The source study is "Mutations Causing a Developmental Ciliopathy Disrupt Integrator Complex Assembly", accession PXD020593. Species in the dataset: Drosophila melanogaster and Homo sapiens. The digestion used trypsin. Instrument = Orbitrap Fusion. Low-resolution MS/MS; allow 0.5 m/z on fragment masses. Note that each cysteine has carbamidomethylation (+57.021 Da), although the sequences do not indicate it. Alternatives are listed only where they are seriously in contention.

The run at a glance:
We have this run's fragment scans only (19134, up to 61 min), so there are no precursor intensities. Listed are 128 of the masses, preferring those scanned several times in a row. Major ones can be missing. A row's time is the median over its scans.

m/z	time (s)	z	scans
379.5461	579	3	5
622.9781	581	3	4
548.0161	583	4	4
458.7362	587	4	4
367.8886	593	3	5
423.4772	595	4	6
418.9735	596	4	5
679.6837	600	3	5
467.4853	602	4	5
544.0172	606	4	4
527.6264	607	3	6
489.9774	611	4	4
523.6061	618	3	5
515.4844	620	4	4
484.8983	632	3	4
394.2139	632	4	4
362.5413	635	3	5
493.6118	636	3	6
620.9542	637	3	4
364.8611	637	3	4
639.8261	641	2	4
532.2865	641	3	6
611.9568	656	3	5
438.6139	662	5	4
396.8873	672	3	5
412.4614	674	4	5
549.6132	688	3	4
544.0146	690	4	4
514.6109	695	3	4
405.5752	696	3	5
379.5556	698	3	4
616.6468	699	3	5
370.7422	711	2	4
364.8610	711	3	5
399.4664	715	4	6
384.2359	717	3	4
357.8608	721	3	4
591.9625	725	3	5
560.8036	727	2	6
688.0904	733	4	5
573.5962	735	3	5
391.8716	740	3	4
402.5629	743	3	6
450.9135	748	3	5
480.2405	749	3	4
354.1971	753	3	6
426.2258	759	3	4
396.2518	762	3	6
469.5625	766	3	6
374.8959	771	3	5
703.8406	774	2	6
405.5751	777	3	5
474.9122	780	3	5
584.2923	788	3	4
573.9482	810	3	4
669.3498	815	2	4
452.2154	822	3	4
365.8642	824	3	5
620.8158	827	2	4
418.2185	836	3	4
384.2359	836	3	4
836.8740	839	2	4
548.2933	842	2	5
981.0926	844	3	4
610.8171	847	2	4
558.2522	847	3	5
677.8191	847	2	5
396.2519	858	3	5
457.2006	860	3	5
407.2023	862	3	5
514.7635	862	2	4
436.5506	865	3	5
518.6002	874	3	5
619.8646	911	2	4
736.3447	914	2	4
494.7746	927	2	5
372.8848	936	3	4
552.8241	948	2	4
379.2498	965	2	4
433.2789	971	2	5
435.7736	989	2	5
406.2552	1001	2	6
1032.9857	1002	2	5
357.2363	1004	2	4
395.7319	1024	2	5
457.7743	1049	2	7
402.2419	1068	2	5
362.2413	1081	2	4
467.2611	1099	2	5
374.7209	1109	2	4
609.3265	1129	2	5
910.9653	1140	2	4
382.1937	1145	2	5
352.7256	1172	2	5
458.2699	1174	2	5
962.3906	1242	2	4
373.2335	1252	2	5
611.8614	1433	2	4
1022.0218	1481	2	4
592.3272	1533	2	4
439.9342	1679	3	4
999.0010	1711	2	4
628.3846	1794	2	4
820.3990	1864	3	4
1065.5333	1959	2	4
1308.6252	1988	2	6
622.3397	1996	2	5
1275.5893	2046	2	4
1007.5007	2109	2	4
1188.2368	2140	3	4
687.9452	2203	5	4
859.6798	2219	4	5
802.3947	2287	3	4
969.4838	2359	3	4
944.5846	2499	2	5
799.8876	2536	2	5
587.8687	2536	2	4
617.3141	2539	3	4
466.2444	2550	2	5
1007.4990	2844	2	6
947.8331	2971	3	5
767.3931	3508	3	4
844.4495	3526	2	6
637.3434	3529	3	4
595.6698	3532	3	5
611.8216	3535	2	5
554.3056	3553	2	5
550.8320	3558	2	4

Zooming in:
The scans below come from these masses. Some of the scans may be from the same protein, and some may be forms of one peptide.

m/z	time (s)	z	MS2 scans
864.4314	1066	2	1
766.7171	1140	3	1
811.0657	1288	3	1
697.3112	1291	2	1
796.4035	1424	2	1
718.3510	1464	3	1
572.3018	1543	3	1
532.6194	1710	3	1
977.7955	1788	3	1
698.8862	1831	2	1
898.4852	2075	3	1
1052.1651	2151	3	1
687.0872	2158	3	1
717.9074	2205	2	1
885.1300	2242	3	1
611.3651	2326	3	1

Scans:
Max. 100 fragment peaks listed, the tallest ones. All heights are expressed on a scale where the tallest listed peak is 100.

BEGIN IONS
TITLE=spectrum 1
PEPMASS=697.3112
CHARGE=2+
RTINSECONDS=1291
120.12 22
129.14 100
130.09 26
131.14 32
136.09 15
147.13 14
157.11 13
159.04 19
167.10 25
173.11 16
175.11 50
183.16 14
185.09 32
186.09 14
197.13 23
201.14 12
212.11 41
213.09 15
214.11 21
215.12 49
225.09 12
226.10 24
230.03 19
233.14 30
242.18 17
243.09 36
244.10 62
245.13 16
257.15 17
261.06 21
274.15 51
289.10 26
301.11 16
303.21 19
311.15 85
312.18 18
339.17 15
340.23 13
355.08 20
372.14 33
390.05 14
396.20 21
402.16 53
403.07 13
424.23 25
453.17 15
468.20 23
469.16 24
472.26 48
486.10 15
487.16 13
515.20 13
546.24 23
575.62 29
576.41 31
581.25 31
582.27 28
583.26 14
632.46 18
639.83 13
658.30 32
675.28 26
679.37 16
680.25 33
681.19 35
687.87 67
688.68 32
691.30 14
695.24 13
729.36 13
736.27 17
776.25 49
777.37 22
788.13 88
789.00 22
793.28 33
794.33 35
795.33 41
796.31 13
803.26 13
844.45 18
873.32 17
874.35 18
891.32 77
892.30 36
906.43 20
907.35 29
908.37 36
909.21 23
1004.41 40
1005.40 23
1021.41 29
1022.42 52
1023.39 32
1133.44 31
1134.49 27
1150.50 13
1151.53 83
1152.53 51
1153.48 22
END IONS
Sequence: EMELDTEELER 0.90
Source protein: Symplekin (Sym, Q8MSU4)
Matched peaks:
157.11 → y1-H2O
175.11 → y1
233.14 → a2
243.09 → b2-H2O
261.06 → b2
372.14 → b3-H2O
390.05 → b3
546.24 → y4
675.28 → y5
776.25 → y6
777.37 → y6 M+1
873.32 → y7-H2O
874.35 → y7-NH3
891.32 → y7
892.30 → y7 M+1
1004.41 → y8
1005.40 → y8 M+1
1133.44 → y9
1134.49 → y9 M+1

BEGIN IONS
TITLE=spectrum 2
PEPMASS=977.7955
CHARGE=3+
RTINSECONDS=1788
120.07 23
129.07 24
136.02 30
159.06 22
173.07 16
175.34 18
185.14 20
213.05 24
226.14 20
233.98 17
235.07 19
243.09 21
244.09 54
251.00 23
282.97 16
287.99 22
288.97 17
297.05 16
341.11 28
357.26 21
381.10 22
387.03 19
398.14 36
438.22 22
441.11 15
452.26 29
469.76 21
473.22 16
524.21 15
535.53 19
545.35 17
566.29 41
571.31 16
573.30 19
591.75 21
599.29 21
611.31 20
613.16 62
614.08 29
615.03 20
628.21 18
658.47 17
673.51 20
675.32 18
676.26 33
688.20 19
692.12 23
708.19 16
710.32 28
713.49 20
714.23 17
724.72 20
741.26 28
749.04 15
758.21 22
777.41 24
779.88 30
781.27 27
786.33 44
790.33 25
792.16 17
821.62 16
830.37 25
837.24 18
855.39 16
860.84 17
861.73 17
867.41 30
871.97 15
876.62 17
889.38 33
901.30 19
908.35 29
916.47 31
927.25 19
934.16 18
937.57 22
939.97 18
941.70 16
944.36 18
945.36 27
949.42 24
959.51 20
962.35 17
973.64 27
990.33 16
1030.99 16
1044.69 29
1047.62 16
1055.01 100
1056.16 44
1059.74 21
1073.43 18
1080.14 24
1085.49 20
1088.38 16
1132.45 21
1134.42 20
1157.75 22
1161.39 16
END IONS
Sequence: no confident match

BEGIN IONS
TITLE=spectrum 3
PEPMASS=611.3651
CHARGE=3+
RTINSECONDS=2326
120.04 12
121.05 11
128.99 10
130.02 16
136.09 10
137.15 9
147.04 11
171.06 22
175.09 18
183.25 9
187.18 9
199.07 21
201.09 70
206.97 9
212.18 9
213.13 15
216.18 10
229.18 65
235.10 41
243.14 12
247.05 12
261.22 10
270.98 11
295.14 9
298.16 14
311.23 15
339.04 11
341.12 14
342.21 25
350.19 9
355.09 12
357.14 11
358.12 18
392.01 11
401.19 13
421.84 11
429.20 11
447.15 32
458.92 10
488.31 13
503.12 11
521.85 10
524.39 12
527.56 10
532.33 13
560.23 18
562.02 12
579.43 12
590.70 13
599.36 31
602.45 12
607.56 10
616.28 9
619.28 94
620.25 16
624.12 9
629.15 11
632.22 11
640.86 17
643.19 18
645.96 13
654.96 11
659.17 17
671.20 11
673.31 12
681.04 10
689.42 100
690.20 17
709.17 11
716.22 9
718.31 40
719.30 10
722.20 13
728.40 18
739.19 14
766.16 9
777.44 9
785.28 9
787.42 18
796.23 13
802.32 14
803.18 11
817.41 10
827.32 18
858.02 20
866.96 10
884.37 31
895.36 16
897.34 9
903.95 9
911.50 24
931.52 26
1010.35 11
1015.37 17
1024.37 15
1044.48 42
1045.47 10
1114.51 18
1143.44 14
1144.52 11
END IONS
Sequence: VELLPHVINVVSMLLR 0.99
Source protein: Symplekin (Sym, Q8MSU4)
Matched peaks:
175.09 → y1
201.09 → a2
229.18 → b2
342.21 → b3
401.19 → y3
532.33 → y4
607.56 → b11^2+
619.28 → y5
620.25 → y5 M+1
640.86 → y11^2+
689.42 → b6 or y12^2+
718.31 → y6
719.30 → y6 M+1
817.41 → y7
866.96 → y15^2+
931.52 → y8
1044.48 → y9
1045.47 → y9 M+1
1114.51 → b10

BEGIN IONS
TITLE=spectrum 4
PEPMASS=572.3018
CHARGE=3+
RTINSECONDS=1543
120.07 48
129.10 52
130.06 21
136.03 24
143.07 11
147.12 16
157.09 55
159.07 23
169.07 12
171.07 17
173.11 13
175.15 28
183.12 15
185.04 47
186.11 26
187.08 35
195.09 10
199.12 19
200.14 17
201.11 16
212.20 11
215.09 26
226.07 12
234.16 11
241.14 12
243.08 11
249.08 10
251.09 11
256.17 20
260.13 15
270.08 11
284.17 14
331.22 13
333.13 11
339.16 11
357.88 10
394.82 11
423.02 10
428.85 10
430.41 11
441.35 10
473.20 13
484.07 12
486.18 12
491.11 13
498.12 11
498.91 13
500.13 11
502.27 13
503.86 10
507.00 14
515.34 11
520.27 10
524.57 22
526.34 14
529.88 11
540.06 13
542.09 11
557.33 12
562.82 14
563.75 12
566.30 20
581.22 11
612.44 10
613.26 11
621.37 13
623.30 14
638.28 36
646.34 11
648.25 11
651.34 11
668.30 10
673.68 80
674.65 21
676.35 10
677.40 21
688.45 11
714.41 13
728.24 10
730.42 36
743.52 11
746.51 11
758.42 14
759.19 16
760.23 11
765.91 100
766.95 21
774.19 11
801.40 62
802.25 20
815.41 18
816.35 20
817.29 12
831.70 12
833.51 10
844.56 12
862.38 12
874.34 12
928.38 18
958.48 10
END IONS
Sequence: LAALANLMELNDRDR 0.99
Source protein: LD29573p (Rexo5, Q9VRX7)
Matched peaks:
157.09 → a2 or y1-H2O
175.15 → y1
185.04 → b2
256.17 → b3
638.28 → y10^2+
673.68 → y11^2+
730.42 → y12^2+
765.91 → y13^2+
801.40 → y14^2+

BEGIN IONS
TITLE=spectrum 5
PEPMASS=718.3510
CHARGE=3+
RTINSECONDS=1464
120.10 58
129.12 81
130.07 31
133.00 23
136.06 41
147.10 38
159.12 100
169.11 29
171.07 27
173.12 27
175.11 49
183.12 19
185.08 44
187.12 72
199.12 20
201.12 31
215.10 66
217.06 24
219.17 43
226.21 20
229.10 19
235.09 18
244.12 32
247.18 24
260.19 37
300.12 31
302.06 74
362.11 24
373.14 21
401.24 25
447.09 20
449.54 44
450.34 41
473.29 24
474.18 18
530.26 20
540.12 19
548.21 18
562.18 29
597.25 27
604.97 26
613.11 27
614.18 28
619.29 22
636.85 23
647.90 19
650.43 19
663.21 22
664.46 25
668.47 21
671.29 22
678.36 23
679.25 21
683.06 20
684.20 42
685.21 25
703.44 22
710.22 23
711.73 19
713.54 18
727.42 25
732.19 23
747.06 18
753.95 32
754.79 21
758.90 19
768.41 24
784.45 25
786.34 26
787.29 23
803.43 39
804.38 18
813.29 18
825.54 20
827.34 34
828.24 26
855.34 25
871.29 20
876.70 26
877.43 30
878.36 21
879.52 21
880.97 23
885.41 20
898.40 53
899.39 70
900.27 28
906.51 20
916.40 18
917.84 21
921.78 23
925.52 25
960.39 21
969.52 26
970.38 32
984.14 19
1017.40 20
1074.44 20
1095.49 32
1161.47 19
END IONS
Sequence: SVDVFVTDESGGYISAEHIK 0.99
Source protein: Symplekin (Sym, Q8MSU4)
Matched peaks:
120.10 → imm F
129.12 → y1-H2O
136.06 → imm Y
147.10 → y1
159.12 → a2
169.11 → b2-H2O
187.12 → b2
260.19 → y2
302.06 → b3
401.24 → b4
548.21 → b5
597.25 → y5 or b12^2+
619.29 → a6
703.44 → y13^2+
753.95 → y14^2+
803.43 → y15^2+
960.39 → y8
984.14 → y18^2+
1017.40 → y9

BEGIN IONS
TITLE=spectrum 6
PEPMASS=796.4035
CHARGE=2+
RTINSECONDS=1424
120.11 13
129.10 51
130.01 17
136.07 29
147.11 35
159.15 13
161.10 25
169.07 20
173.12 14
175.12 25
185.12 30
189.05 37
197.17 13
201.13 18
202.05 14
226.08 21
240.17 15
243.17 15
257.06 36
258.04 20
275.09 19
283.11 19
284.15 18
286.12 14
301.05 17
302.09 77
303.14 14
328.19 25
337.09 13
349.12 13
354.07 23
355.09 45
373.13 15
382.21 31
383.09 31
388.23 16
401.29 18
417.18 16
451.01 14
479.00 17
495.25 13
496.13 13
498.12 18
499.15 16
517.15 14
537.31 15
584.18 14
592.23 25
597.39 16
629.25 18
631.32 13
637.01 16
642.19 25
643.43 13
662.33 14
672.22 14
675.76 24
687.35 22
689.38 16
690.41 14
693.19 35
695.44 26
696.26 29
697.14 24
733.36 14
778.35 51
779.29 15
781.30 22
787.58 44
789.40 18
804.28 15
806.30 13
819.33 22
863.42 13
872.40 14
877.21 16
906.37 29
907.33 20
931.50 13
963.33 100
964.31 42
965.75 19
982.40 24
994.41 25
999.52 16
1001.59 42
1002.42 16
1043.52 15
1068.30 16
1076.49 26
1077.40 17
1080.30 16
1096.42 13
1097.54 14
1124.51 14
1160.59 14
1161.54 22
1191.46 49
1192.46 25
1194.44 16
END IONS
Sequence: GMLVDLGSSTNEIQK 0.99
Source protein: Symplekin (Sym, Q8MSU4)
Matched peaks:
129.10 → y1-H2O
147.11 → y1
161.10 → a2
189.05 → b2
257.06 → y2-H2O
275.09 → y2
302.09 → b3
373.13 → a4
383.09 → b4-H2O
388.23 → y3
401.29 → b4 or y7-H2O^2+
498.12 → b5-H2O
517.15 → y4
629.25 → b6
631.32 → y5
787.58 → precursor-H2O^2+
819.33 → y7
906.37 → y8
907.33 → y8 M+1
963.33 → y9
964.31 → y9 M+1
1076.49 → y10
1077.40 → y10 M+1
1191.46 → y11
1192.46 → y11 M+1

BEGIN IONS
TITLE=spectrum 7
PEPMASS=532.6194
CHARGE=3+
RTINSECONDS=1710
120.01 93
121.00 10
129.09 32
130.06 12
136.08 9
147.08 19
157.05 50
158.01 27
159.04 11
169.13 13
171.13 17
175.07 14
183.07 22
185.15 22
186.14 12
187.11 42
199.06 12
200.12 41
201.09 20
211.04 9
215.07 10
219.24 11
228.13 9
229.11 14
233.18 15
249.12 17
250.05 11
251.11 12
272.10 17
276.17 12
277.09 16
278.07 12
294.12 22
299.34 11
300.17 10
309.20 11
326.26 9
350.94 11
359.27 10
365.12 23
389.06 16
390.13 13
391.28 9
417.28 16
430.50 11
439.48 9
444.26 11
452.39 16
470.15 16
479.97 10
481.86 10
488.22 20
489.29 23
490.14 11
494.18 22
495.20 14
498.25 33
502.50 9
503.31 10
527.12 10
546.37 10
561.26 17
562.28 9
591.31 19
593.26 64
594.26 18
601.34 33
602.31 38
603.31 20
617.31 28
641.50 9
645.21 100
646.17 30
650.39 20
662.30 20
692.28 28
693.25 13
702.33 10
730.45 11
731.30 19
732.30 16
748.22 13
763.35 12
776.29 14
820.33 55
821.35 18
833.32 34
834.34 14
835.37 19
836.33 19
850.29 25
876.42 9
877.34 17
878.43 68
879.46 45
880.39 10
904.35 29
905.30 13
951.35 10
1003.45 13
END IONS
Sequence: MRPIFMGAVVEAFK 0.99
Source protein: Symplekin (Sym, Q8MSU4)
Matched peaks:
120.01 → imm F
129.09 → y1-H2O
147.08 → y1
277.09 → y2-NH3
294.12 → y2
365.12 → y3
417.28 → b7^2+
494.18 → y4
498.25 → b4
593.26 → y5
594.26 → y5 M+1
645.21 → b5
646.17 → b5 M+1
692.28 → y6
693.25 → y6 M+1
763.35 → y7
776.29 → b6
820.33 → y8
821.35 → y8 M+1
833.32 → b7
834.34 → b7 M+1
904.35 → b8
905.30 → b8 M+1
951.35 → y9
1003.45 → b9

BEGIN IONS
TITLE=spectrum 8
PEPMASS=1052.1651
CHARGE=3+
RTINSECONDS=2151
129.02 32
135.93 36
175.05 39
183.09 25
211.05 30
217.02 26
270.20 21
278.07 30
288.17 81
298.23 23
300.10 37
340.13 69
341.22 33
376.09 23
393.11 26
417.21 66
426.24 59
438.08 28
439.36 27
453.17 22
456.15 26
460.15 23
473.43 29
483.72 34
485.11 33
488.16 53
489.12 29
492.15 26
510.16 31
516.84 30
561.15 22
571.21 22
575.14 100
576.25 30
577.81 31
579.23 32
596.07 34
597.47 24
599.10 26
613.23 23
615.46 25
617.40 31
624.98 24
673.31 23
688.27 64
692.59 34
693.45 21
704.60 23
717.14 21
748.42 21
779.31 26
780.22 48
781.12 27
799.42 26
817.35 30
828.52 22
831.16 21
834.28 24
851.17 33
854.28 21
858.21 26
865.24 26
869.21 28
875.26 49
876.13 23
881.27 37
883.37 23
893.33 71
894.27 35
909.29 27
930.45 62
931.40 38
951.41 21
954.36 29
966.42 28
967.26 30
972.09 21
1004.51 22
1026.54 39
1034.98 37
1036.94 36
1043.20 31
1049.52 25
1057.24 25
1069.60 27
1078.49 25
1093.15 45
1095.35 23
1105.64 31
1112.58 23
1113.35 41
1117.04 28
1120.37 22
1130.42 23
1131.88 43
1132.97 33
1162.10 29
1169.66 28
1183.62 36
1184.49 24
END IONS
Sequence: NYDAGGDSLPLEIGSLSEDQYNQLSAELR 0.99
Source protein: LD29573p (Rexo5, Q9VRX7)
Matched peaks:
135.93 → imm Y
175.05 → y1
278.07 → b2
288.17 → y2
376.09 → b3-NH3
393.11 → b3
417.21 → y3
488.16 → y4
561.15 → b6-NH3
575.14 → y5
576.25 → y5 M+1
688.27 → y6
780.22 → b8
781.12 → b8 M+1
875.26 → b9-H2O
876.13 → b9-H2O M+1
893.33 → b9
894.27 → b9 M+1
930.45 → y8
931.40 → y8 M+1
1026.54 → y18^2+
1113.35 → b21^2+
1131.88 → y20^2+

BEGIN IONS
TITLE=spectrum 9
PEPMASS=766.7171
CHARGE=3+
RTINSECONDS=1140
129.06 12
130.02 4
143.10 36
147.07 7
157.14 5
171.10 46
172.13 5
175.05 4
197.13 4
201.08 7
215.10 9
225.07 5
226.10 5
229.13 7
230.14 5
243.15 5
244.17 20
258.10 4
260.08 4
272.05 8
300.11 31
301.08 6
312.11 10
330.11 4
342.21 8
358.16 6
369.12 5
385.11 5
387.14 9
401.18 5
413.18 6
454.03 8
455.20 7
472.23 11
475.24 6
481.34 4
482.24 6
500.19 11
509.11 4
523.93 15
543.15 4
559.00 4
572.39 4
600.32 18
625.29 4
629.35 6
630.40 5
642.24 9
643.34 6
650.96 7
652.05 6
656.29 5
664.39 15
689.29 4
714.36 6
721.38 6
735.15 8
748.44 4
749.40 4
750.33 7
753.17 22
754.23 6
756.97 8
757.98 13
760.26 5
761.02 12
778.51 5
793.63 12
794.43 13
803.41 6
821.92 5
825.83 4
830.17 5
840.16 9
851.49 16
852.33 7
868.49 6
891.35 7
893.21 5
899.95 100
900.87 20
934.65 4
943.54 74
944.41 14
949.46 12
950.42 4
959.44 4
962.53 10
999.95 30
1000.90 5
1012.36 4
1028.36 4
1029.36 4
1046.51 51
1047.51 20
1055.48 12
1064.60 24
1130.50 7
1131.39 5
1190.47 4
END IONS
Sequence: AVELSPDSGDGSHPPPIVANNPK 0.99
Source protein: Transcription initiation factor IIA subunit 1 (TfIIA-L, P52654)
Matched peaks:
129.06 → y1-H2O
143.10 → a2
147.07 → y1
171.10 → b2
226.10 → y2-H2O
244.17 → y2
300.11 → b3
358.16 → y3
413.18 → b4
472.23 → y4
482.24 → b5-H2O
500.19 → b5
600.32 → y18^3+
625.29 → y6-NH3
642.24 → y6
664.39 → y13^2+
750.33 → y15^2+
761.02 → precursor-H2O^3+
851.49 → y17^2+
899.95 → y18^2+
943.54 → y19^2+
949.46 → y9
950.42 → y9 M+1
999.95 → y20^2+
1028.36 → b11
1046.51 → y10
1047.51 → y10 M+1
1055.48 → y21-H2O^2+
1064.60 → y21^2+

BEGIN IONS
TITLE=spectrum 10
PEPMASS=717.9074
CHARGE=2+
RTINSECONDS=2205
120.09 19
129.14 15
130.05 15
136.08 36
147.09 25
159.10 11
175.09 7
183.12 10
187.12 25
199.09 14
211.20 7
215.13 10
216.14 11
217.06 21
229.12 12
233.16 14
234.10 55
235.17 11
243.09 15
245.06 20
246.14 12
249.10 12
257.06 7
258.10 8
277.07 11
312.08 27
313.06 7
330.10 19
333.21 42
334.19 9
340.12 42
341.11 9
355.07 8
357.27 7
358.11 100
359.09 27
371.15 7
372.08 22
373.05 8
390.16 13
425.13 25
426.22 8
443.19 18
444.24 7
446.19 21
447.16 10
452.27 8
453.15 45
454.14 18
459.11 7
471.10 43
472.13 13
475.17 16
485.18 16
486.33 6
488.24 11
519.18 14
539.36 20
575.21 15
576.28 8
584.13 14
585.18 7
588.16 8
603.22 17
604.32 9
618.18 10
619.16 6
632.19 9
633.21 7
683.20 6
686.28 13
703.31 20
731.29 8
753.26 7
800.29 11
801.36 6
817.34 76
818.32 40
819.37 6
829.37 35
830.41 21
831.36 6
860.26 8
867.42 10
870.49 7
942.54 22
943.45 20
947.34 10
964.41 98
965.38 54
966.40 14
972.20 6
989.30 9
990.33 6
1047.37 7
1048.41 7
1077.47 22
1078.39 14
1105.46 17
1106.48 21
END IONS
Sequence: ESIYLLLDEIVK 0.99
Source protein: Membrane-associated protein Hem (Hem, P55162)
Matched peaks:
136.08 → imm Y
147.09 → y1
199.09 → b2-H2O
217.06 → b2
229.12 → y2-NH3
246.14 → y2
312.08 → b3-H2O
330.10 → b3
475.17 → b4-H2O
488.24 → y4
603.22 → y5
829.37 → y7
830.41 → y7 M+1
942.54 → y8
1105.46 → y9

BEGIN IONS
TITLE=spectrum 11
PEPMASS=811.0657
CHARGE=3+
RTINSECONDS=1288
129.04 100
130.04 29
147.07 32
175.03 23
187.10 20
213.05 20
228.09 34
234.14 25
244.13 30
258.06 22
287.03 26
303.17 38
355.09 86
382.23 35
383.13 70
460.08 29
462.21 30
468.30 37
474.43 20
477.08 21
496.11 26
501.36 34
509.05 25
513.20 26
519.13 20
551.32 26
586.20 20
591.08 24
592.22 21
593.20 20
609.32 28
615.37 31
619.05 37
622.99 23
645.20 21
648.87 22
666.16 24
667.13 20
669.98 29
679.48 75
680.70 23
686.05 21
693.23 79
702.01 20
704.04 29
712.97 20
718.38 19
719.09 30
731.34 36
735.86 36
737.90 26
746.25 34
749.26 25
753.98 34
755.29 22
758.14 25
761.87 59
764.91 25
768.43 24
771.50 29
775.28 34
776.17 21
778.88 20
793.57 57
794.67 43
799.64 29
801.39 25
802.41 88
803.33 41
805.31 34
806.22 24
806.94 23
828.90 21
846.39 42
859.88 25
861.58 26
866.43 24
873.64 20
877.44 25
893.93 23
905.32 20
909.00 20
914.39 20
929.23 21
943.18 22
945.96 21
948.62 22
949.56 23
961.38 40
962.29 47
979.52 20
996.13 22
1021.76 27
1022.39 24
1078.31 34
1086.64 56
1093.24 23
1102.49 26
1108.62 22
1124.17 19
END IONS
Sequence: MKENNRVEVEQLDAAIEDAEK 0.99
Source protein: 26S proteasome non-ATPase regulatory subunit 6 (Rpn7, Q9V3G7)
Matched peaks:
129.04 → y1-H2O
147.07 → y1
258.06 → y2-H2O
462.21 → y4
501.36 → b8^2+
591.08 → y5
615.37 → b10^2+
679.48 → b11^2+
735.86 → b12^2+
755.29 → b6-H2O
775.28 → y7
776.17 → y7 M+1
793.57 → b13^2+
805.31 → precursor-H2O^3+
828.90 → b14^2+
846.39 → y8
961.38 → y9
1078.31 → b19^2+
1086.64 → y19^2+

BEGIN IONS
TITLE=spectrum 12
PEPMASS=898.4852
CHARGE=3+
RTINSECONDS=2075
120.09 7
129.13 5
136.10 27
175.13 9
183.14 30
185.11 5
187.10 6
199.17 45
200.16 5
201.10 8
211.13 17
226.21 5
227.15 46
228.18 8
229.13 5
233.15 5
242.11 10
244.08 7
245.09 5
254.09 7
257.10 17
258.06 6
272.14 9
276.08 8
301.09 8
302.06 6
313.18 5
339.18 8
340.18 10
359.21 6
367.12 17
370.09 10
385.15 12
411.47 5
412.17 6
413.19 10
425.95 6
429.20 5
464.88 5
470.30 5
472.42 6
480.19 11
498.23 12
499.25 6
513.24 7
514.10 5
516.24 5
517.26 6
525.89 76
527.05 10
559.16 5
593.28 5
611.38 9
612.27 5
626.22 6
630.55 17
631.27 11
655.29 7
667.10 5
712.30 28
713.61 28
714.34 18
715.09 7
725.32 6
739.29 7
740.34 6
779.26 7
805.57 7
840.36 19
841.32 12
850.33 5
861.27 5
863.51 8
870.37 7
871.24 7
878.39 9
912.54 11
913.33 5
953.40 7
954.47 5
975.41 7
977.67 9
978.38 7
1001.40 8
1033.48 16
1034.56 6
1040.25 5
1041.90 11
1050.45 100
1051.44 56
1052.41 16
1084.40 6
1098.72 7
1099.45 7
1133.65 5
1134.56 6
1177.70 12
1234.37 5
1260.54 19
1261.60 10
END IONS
Sequence: LLLSALQMVDEGYPIPLQGELHTR 0.99
Source protein: LD29573p (Rexo5, Q9VRX7)
Matched peaks:
136.10 → imm Y
175.13 → y1
199.17 → a2
227.15 → b2
276.08 → y2
340.18 → b3
413.19 → y3
480.19 → b5-H2O
498.23 → b5
525.89 → y9^2+
593.28 → b6-H2O
611.38 → b6
612.27 → b6 M+1
631.27 → y11^2+
655.29 → y5
712.30 → y6
840.36 → y7
841.32 → y7 M+1
870.37 → b8
912.54 → y16^2+
953.40 → y8
954.47 → y8 M+1
1041.90 → y18^2+
1050.45 → y9
1051.44 → y9 M+1
1177.70 → y21^2+
1260.54 → y11 or b23^2+

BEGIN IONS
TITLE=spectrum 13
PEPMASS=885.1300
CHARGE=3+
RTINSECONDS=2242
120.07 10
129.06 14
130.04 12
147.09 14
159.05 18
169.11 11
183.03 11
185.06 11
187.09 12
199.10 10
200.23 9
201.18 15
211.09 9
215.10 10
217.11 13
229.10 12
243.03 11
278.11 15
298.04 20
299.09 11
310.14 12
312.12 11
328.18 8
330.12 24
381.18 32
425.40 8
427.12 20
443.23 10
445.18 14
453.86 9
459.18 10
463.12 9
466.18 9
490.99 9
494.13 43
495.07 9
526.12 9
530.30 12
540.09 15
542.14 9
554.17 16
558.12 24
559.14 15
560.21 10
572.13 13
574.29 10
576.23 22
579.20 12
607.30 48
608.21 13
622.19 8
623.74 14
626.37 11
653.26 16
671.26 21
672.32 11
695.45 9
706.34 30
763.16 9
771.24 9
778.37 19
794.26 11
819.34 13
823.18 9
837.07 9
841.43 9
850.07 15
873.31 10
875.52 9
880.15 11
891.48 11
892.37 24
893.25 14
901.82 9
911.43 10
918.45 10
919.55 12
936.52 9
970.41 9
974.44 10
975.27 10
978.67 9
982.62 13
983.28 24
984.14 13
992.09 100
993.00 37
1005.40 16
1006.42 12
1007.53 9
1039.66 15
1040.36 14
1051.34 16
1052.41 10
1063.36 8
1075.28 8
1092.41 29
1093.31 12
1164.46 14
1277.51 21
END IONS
Sequence: EVSELLPPDAILVGQSLNSDLNAMK 0.99
Source protein: LD29573p (Rexo5, Q9VRX7)
Matched peaks:
129.06 → y1-H2O
147.09 → y1
229.10 → b2
278.11 → y2
298.04 → b3-H2O
427.12 → b4-H2O
445.18 → b4 or y4-H2O
463.12 → y4
558.12 → b5 or y5-H2O
576.23 → y5
653.26 → b6-H2O
671.26 → b6
672.32 → b6 M+1
778.37 → y7
892.37 → y8
893.25 → y8 M+1
992.09 → y19^2+
1005.40 → y9
1006.42 → y9 M+1
1039.66 → b20^2+ or y20-H2O^2+
1051.34 → b10
1052.41 → b10 M+1
1092.41 → y10
1093.31 → y10 M+1
1164.46 → b11
1277.51 → y12 or b12

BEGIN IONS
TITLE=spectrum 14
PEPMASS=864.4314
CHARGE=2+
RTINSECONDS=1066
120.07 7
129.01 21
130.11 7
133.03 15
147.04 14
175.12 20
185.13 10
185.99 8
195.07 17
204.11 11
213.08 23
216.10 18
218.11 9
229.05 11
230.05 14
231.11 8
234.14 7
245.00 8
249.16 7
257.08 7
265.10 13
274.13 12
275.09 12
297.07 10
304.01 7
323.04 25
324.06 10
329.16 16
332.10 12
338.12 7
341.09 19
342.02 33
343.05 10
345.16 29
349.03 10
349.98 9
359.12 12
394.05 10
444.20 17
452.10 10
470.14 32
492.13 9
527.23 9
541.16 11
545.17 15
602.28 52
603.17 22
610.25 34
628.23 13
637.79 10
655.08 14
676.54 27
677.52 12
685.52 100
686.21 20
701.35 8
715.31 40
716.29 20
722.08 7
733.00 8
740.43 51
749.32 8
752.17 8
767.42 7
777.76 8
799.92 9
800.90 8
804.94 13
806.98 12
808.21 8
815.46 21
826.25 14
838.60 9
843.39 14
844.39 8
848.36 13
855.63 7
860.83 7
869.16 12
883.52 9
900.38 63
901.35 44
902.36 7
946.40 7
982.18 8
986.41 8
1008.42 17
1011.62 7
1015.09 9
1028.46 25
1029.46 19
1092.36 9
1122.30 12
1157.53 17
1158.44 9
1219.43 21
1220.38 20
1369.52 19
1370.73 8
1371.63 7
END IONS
Sequence: ETQPDEQGQLGTVAVR 0.99
Source protein: GH09281p (gNacalpha, Q9VPV7)
Matched peaks:
175.12 → y1
257.08 → y2-NH3
274.13 → y2
341.09 → b3-H2O
342.02 → b3-NH3
345.16 → y3
359.12 → b3
444.20 → y4
527.23 → y5-H2O
545.17 → y5
602.28 → y6
603.17 → y6 M+1
685.52 → y13^2+
715.31 → y7
716.29 → y7 M+1
740.43 → y14-H2O^2+
749.32 → y14^2+
799.92 → y15^2+
843.39 → y8
844.39 → y8 M+1
900.38 → y9
901.35 → y9 M+1
1028.46 → y10
1029.46 → y10 M+1
1157.53 → y11
1158.44 → y11 M+1
1369.52 → y13

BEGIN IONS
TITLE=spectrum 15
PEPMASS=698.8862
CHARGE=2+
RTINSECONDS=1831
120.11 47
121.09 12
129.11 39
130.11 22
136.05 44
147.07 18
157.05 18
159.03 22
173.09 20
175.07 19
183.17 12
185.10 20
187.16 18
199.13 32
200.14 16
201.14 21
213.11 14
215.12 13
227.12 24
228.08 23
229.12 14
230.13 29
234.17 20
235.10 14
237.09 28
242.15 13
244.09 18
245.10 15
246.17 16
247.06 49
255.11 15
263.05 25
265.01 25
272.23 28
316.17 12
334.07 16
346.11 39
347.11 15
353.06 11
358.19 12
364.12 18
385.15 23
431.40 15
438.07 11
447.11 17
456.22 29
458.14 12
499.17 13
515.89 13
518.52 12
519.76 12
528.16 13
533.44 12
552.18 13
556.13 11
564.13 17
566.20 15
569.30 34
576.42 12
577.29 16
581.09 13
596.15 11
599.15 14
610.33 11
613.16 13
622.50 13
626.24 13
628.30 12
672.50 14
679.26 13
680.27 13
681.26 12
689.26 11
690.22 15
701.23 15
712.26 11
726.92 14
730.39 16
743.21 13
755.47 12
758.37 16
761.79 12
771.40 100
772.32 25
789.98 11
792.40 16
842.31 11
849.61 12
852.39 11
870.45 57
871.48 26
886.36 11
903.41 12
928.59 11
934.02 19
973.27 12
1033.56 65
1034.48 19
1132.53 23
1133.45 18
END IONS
Sequence: YTVYVAMIALPR 0.99
Source protein: 26S proteasome non-ATPase regulatory subunit 6 (Rpn7, Q9V3G7)
Matched peaks:
157.05 → y1-H2O
175.07 → y1
237.09 → a2
247.06 → b2-H2O
255.11 → y2-NH3
265.01 → b2
272.23 → y2
346.11 → b3-H2O
364.12 → b3
385.15 → y3
456.22 → y4
499.17 → a4
569.30 → y5
626.24 → b5
679.26 → b6-H2O
771.40 → y7
772.32 → y7 M+1
870.45 → y8
871.48 → y8 M+1
1033.56 → y9
1034.48 → y9 M+1
1132.53 → y10
1133.45 → y10 M+1

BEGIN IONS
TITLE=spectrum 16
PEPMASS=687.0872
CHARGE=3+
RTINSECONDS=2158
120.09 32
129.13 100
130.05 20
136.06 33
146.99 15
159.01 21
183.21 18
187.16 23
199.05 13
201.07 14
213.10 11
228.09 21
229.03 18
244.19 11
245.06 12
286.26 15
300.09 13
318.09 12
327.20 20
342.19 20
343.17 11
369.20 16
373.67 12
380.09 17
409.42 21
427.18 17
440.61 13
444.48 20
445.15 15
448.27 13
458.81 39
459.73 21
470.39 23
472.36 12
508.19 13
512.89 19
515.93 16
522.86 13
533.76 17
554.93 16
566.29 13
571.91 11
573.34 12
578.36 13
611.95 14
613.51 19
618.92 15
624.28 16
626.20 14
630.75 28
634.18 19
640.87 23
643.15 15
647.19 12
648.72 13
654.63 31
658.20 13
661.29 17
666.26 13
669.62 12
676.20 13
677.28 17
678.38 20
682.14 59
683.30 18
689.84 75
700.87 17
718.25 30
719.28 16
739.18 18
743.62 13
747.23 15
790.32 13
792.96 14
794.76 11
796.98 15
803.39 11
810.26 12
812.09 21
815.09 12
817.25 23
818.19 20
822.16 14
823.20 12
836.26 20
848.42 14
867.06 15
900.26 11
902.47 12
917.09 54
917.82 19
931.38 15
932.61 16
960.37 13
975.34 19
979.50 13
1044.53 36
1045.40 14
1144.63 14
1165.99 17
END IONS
Compared with scan 3, the neutral mass is about 227.17 Da heavier. Shared peaks include that scan's y6, y7, y8, y9, y11^2+ and y15^2+.
Sequence: VKVELLPHVINVVSMLLR 0.99
Source protein: Symplekin (Sym, Q8MSU4)
Matched peaks:
228.09 → b2
327.20 → b3
458.81 → b8^2+
508.19 → b9^2+
522.86 → y9^2+
640.87 → y11^2+
682.14 → b6
683.30 → b6 M+1
689.84 → y12^2+
718.25 → y6
719.28 → y6 M+1
817.25 → y7
867.06 → y15^2+
931.38 → y8
1044.53 → y9
1045.40 → y9 M+1

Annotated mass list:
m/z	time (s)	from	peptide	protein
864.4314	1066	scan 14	ETQPDEQGQLGTVAVR	gNacalpha
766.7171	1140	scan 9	AVELSPDSGDGSHPPPIVANNPK	TfIIA-L
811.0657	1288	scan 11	MKENNRVEVEQLDAAIEDAEK	Rpn7
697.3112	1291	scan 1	EMELDTEELER	Sym
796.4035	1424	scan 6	GMLVDLGSSTNEIQK	Sym
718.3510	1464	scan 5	SVDVFVTDESGGYISAEHIK	Sym
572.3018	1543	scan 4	LAALANLMELNDRDR	Rexo5
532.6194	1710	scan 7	MRPIFMGAVVEAFK	Sym
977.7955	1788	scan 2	no label	-
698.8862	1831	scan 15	YTVYVAMIALPR	Rpn7
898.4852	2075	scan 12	LLLSALQMVDEGYPIPLQGELHTR	Rexo5
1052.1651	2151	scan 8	NYDAGGDSLPLEIGSLSEDQYNQLSAELR	Rexo5
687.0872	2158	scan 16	VKVELLPHVINVVSMLLR	Sym
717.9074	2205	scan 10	ESIYLLLDEIVK	Hem
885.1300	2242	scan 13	EVSELLPPDAILVGQSLNSDLNAMK	Rexo5
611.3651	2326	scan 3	VELLPHVINVVSMLLR	Sym

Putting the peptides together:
- Scans 1, 3, 5, 6, 7 and 16: 6 peptides of Symplekin (Sym, Q8MSU4). These scans cover residues 96-113, 257-270, 314-328, 370-380 and 1103-1122 of its 1165 residues.
- Scans 4, 8, 12 and 13: 4 peptides of LD29573p (Rexo5, Q9VRX7). These scans cover residues 20-34, 106-134, 313-336 and 425-449 of its 681 residues.
- Scans 11 and 15: 2 peptides of 26S proteasome non-ATPase regulatory subunit 6 (Rpn7, Q9V3G7). These scans cover residues 73-93 and 222-233 of its 389 residues.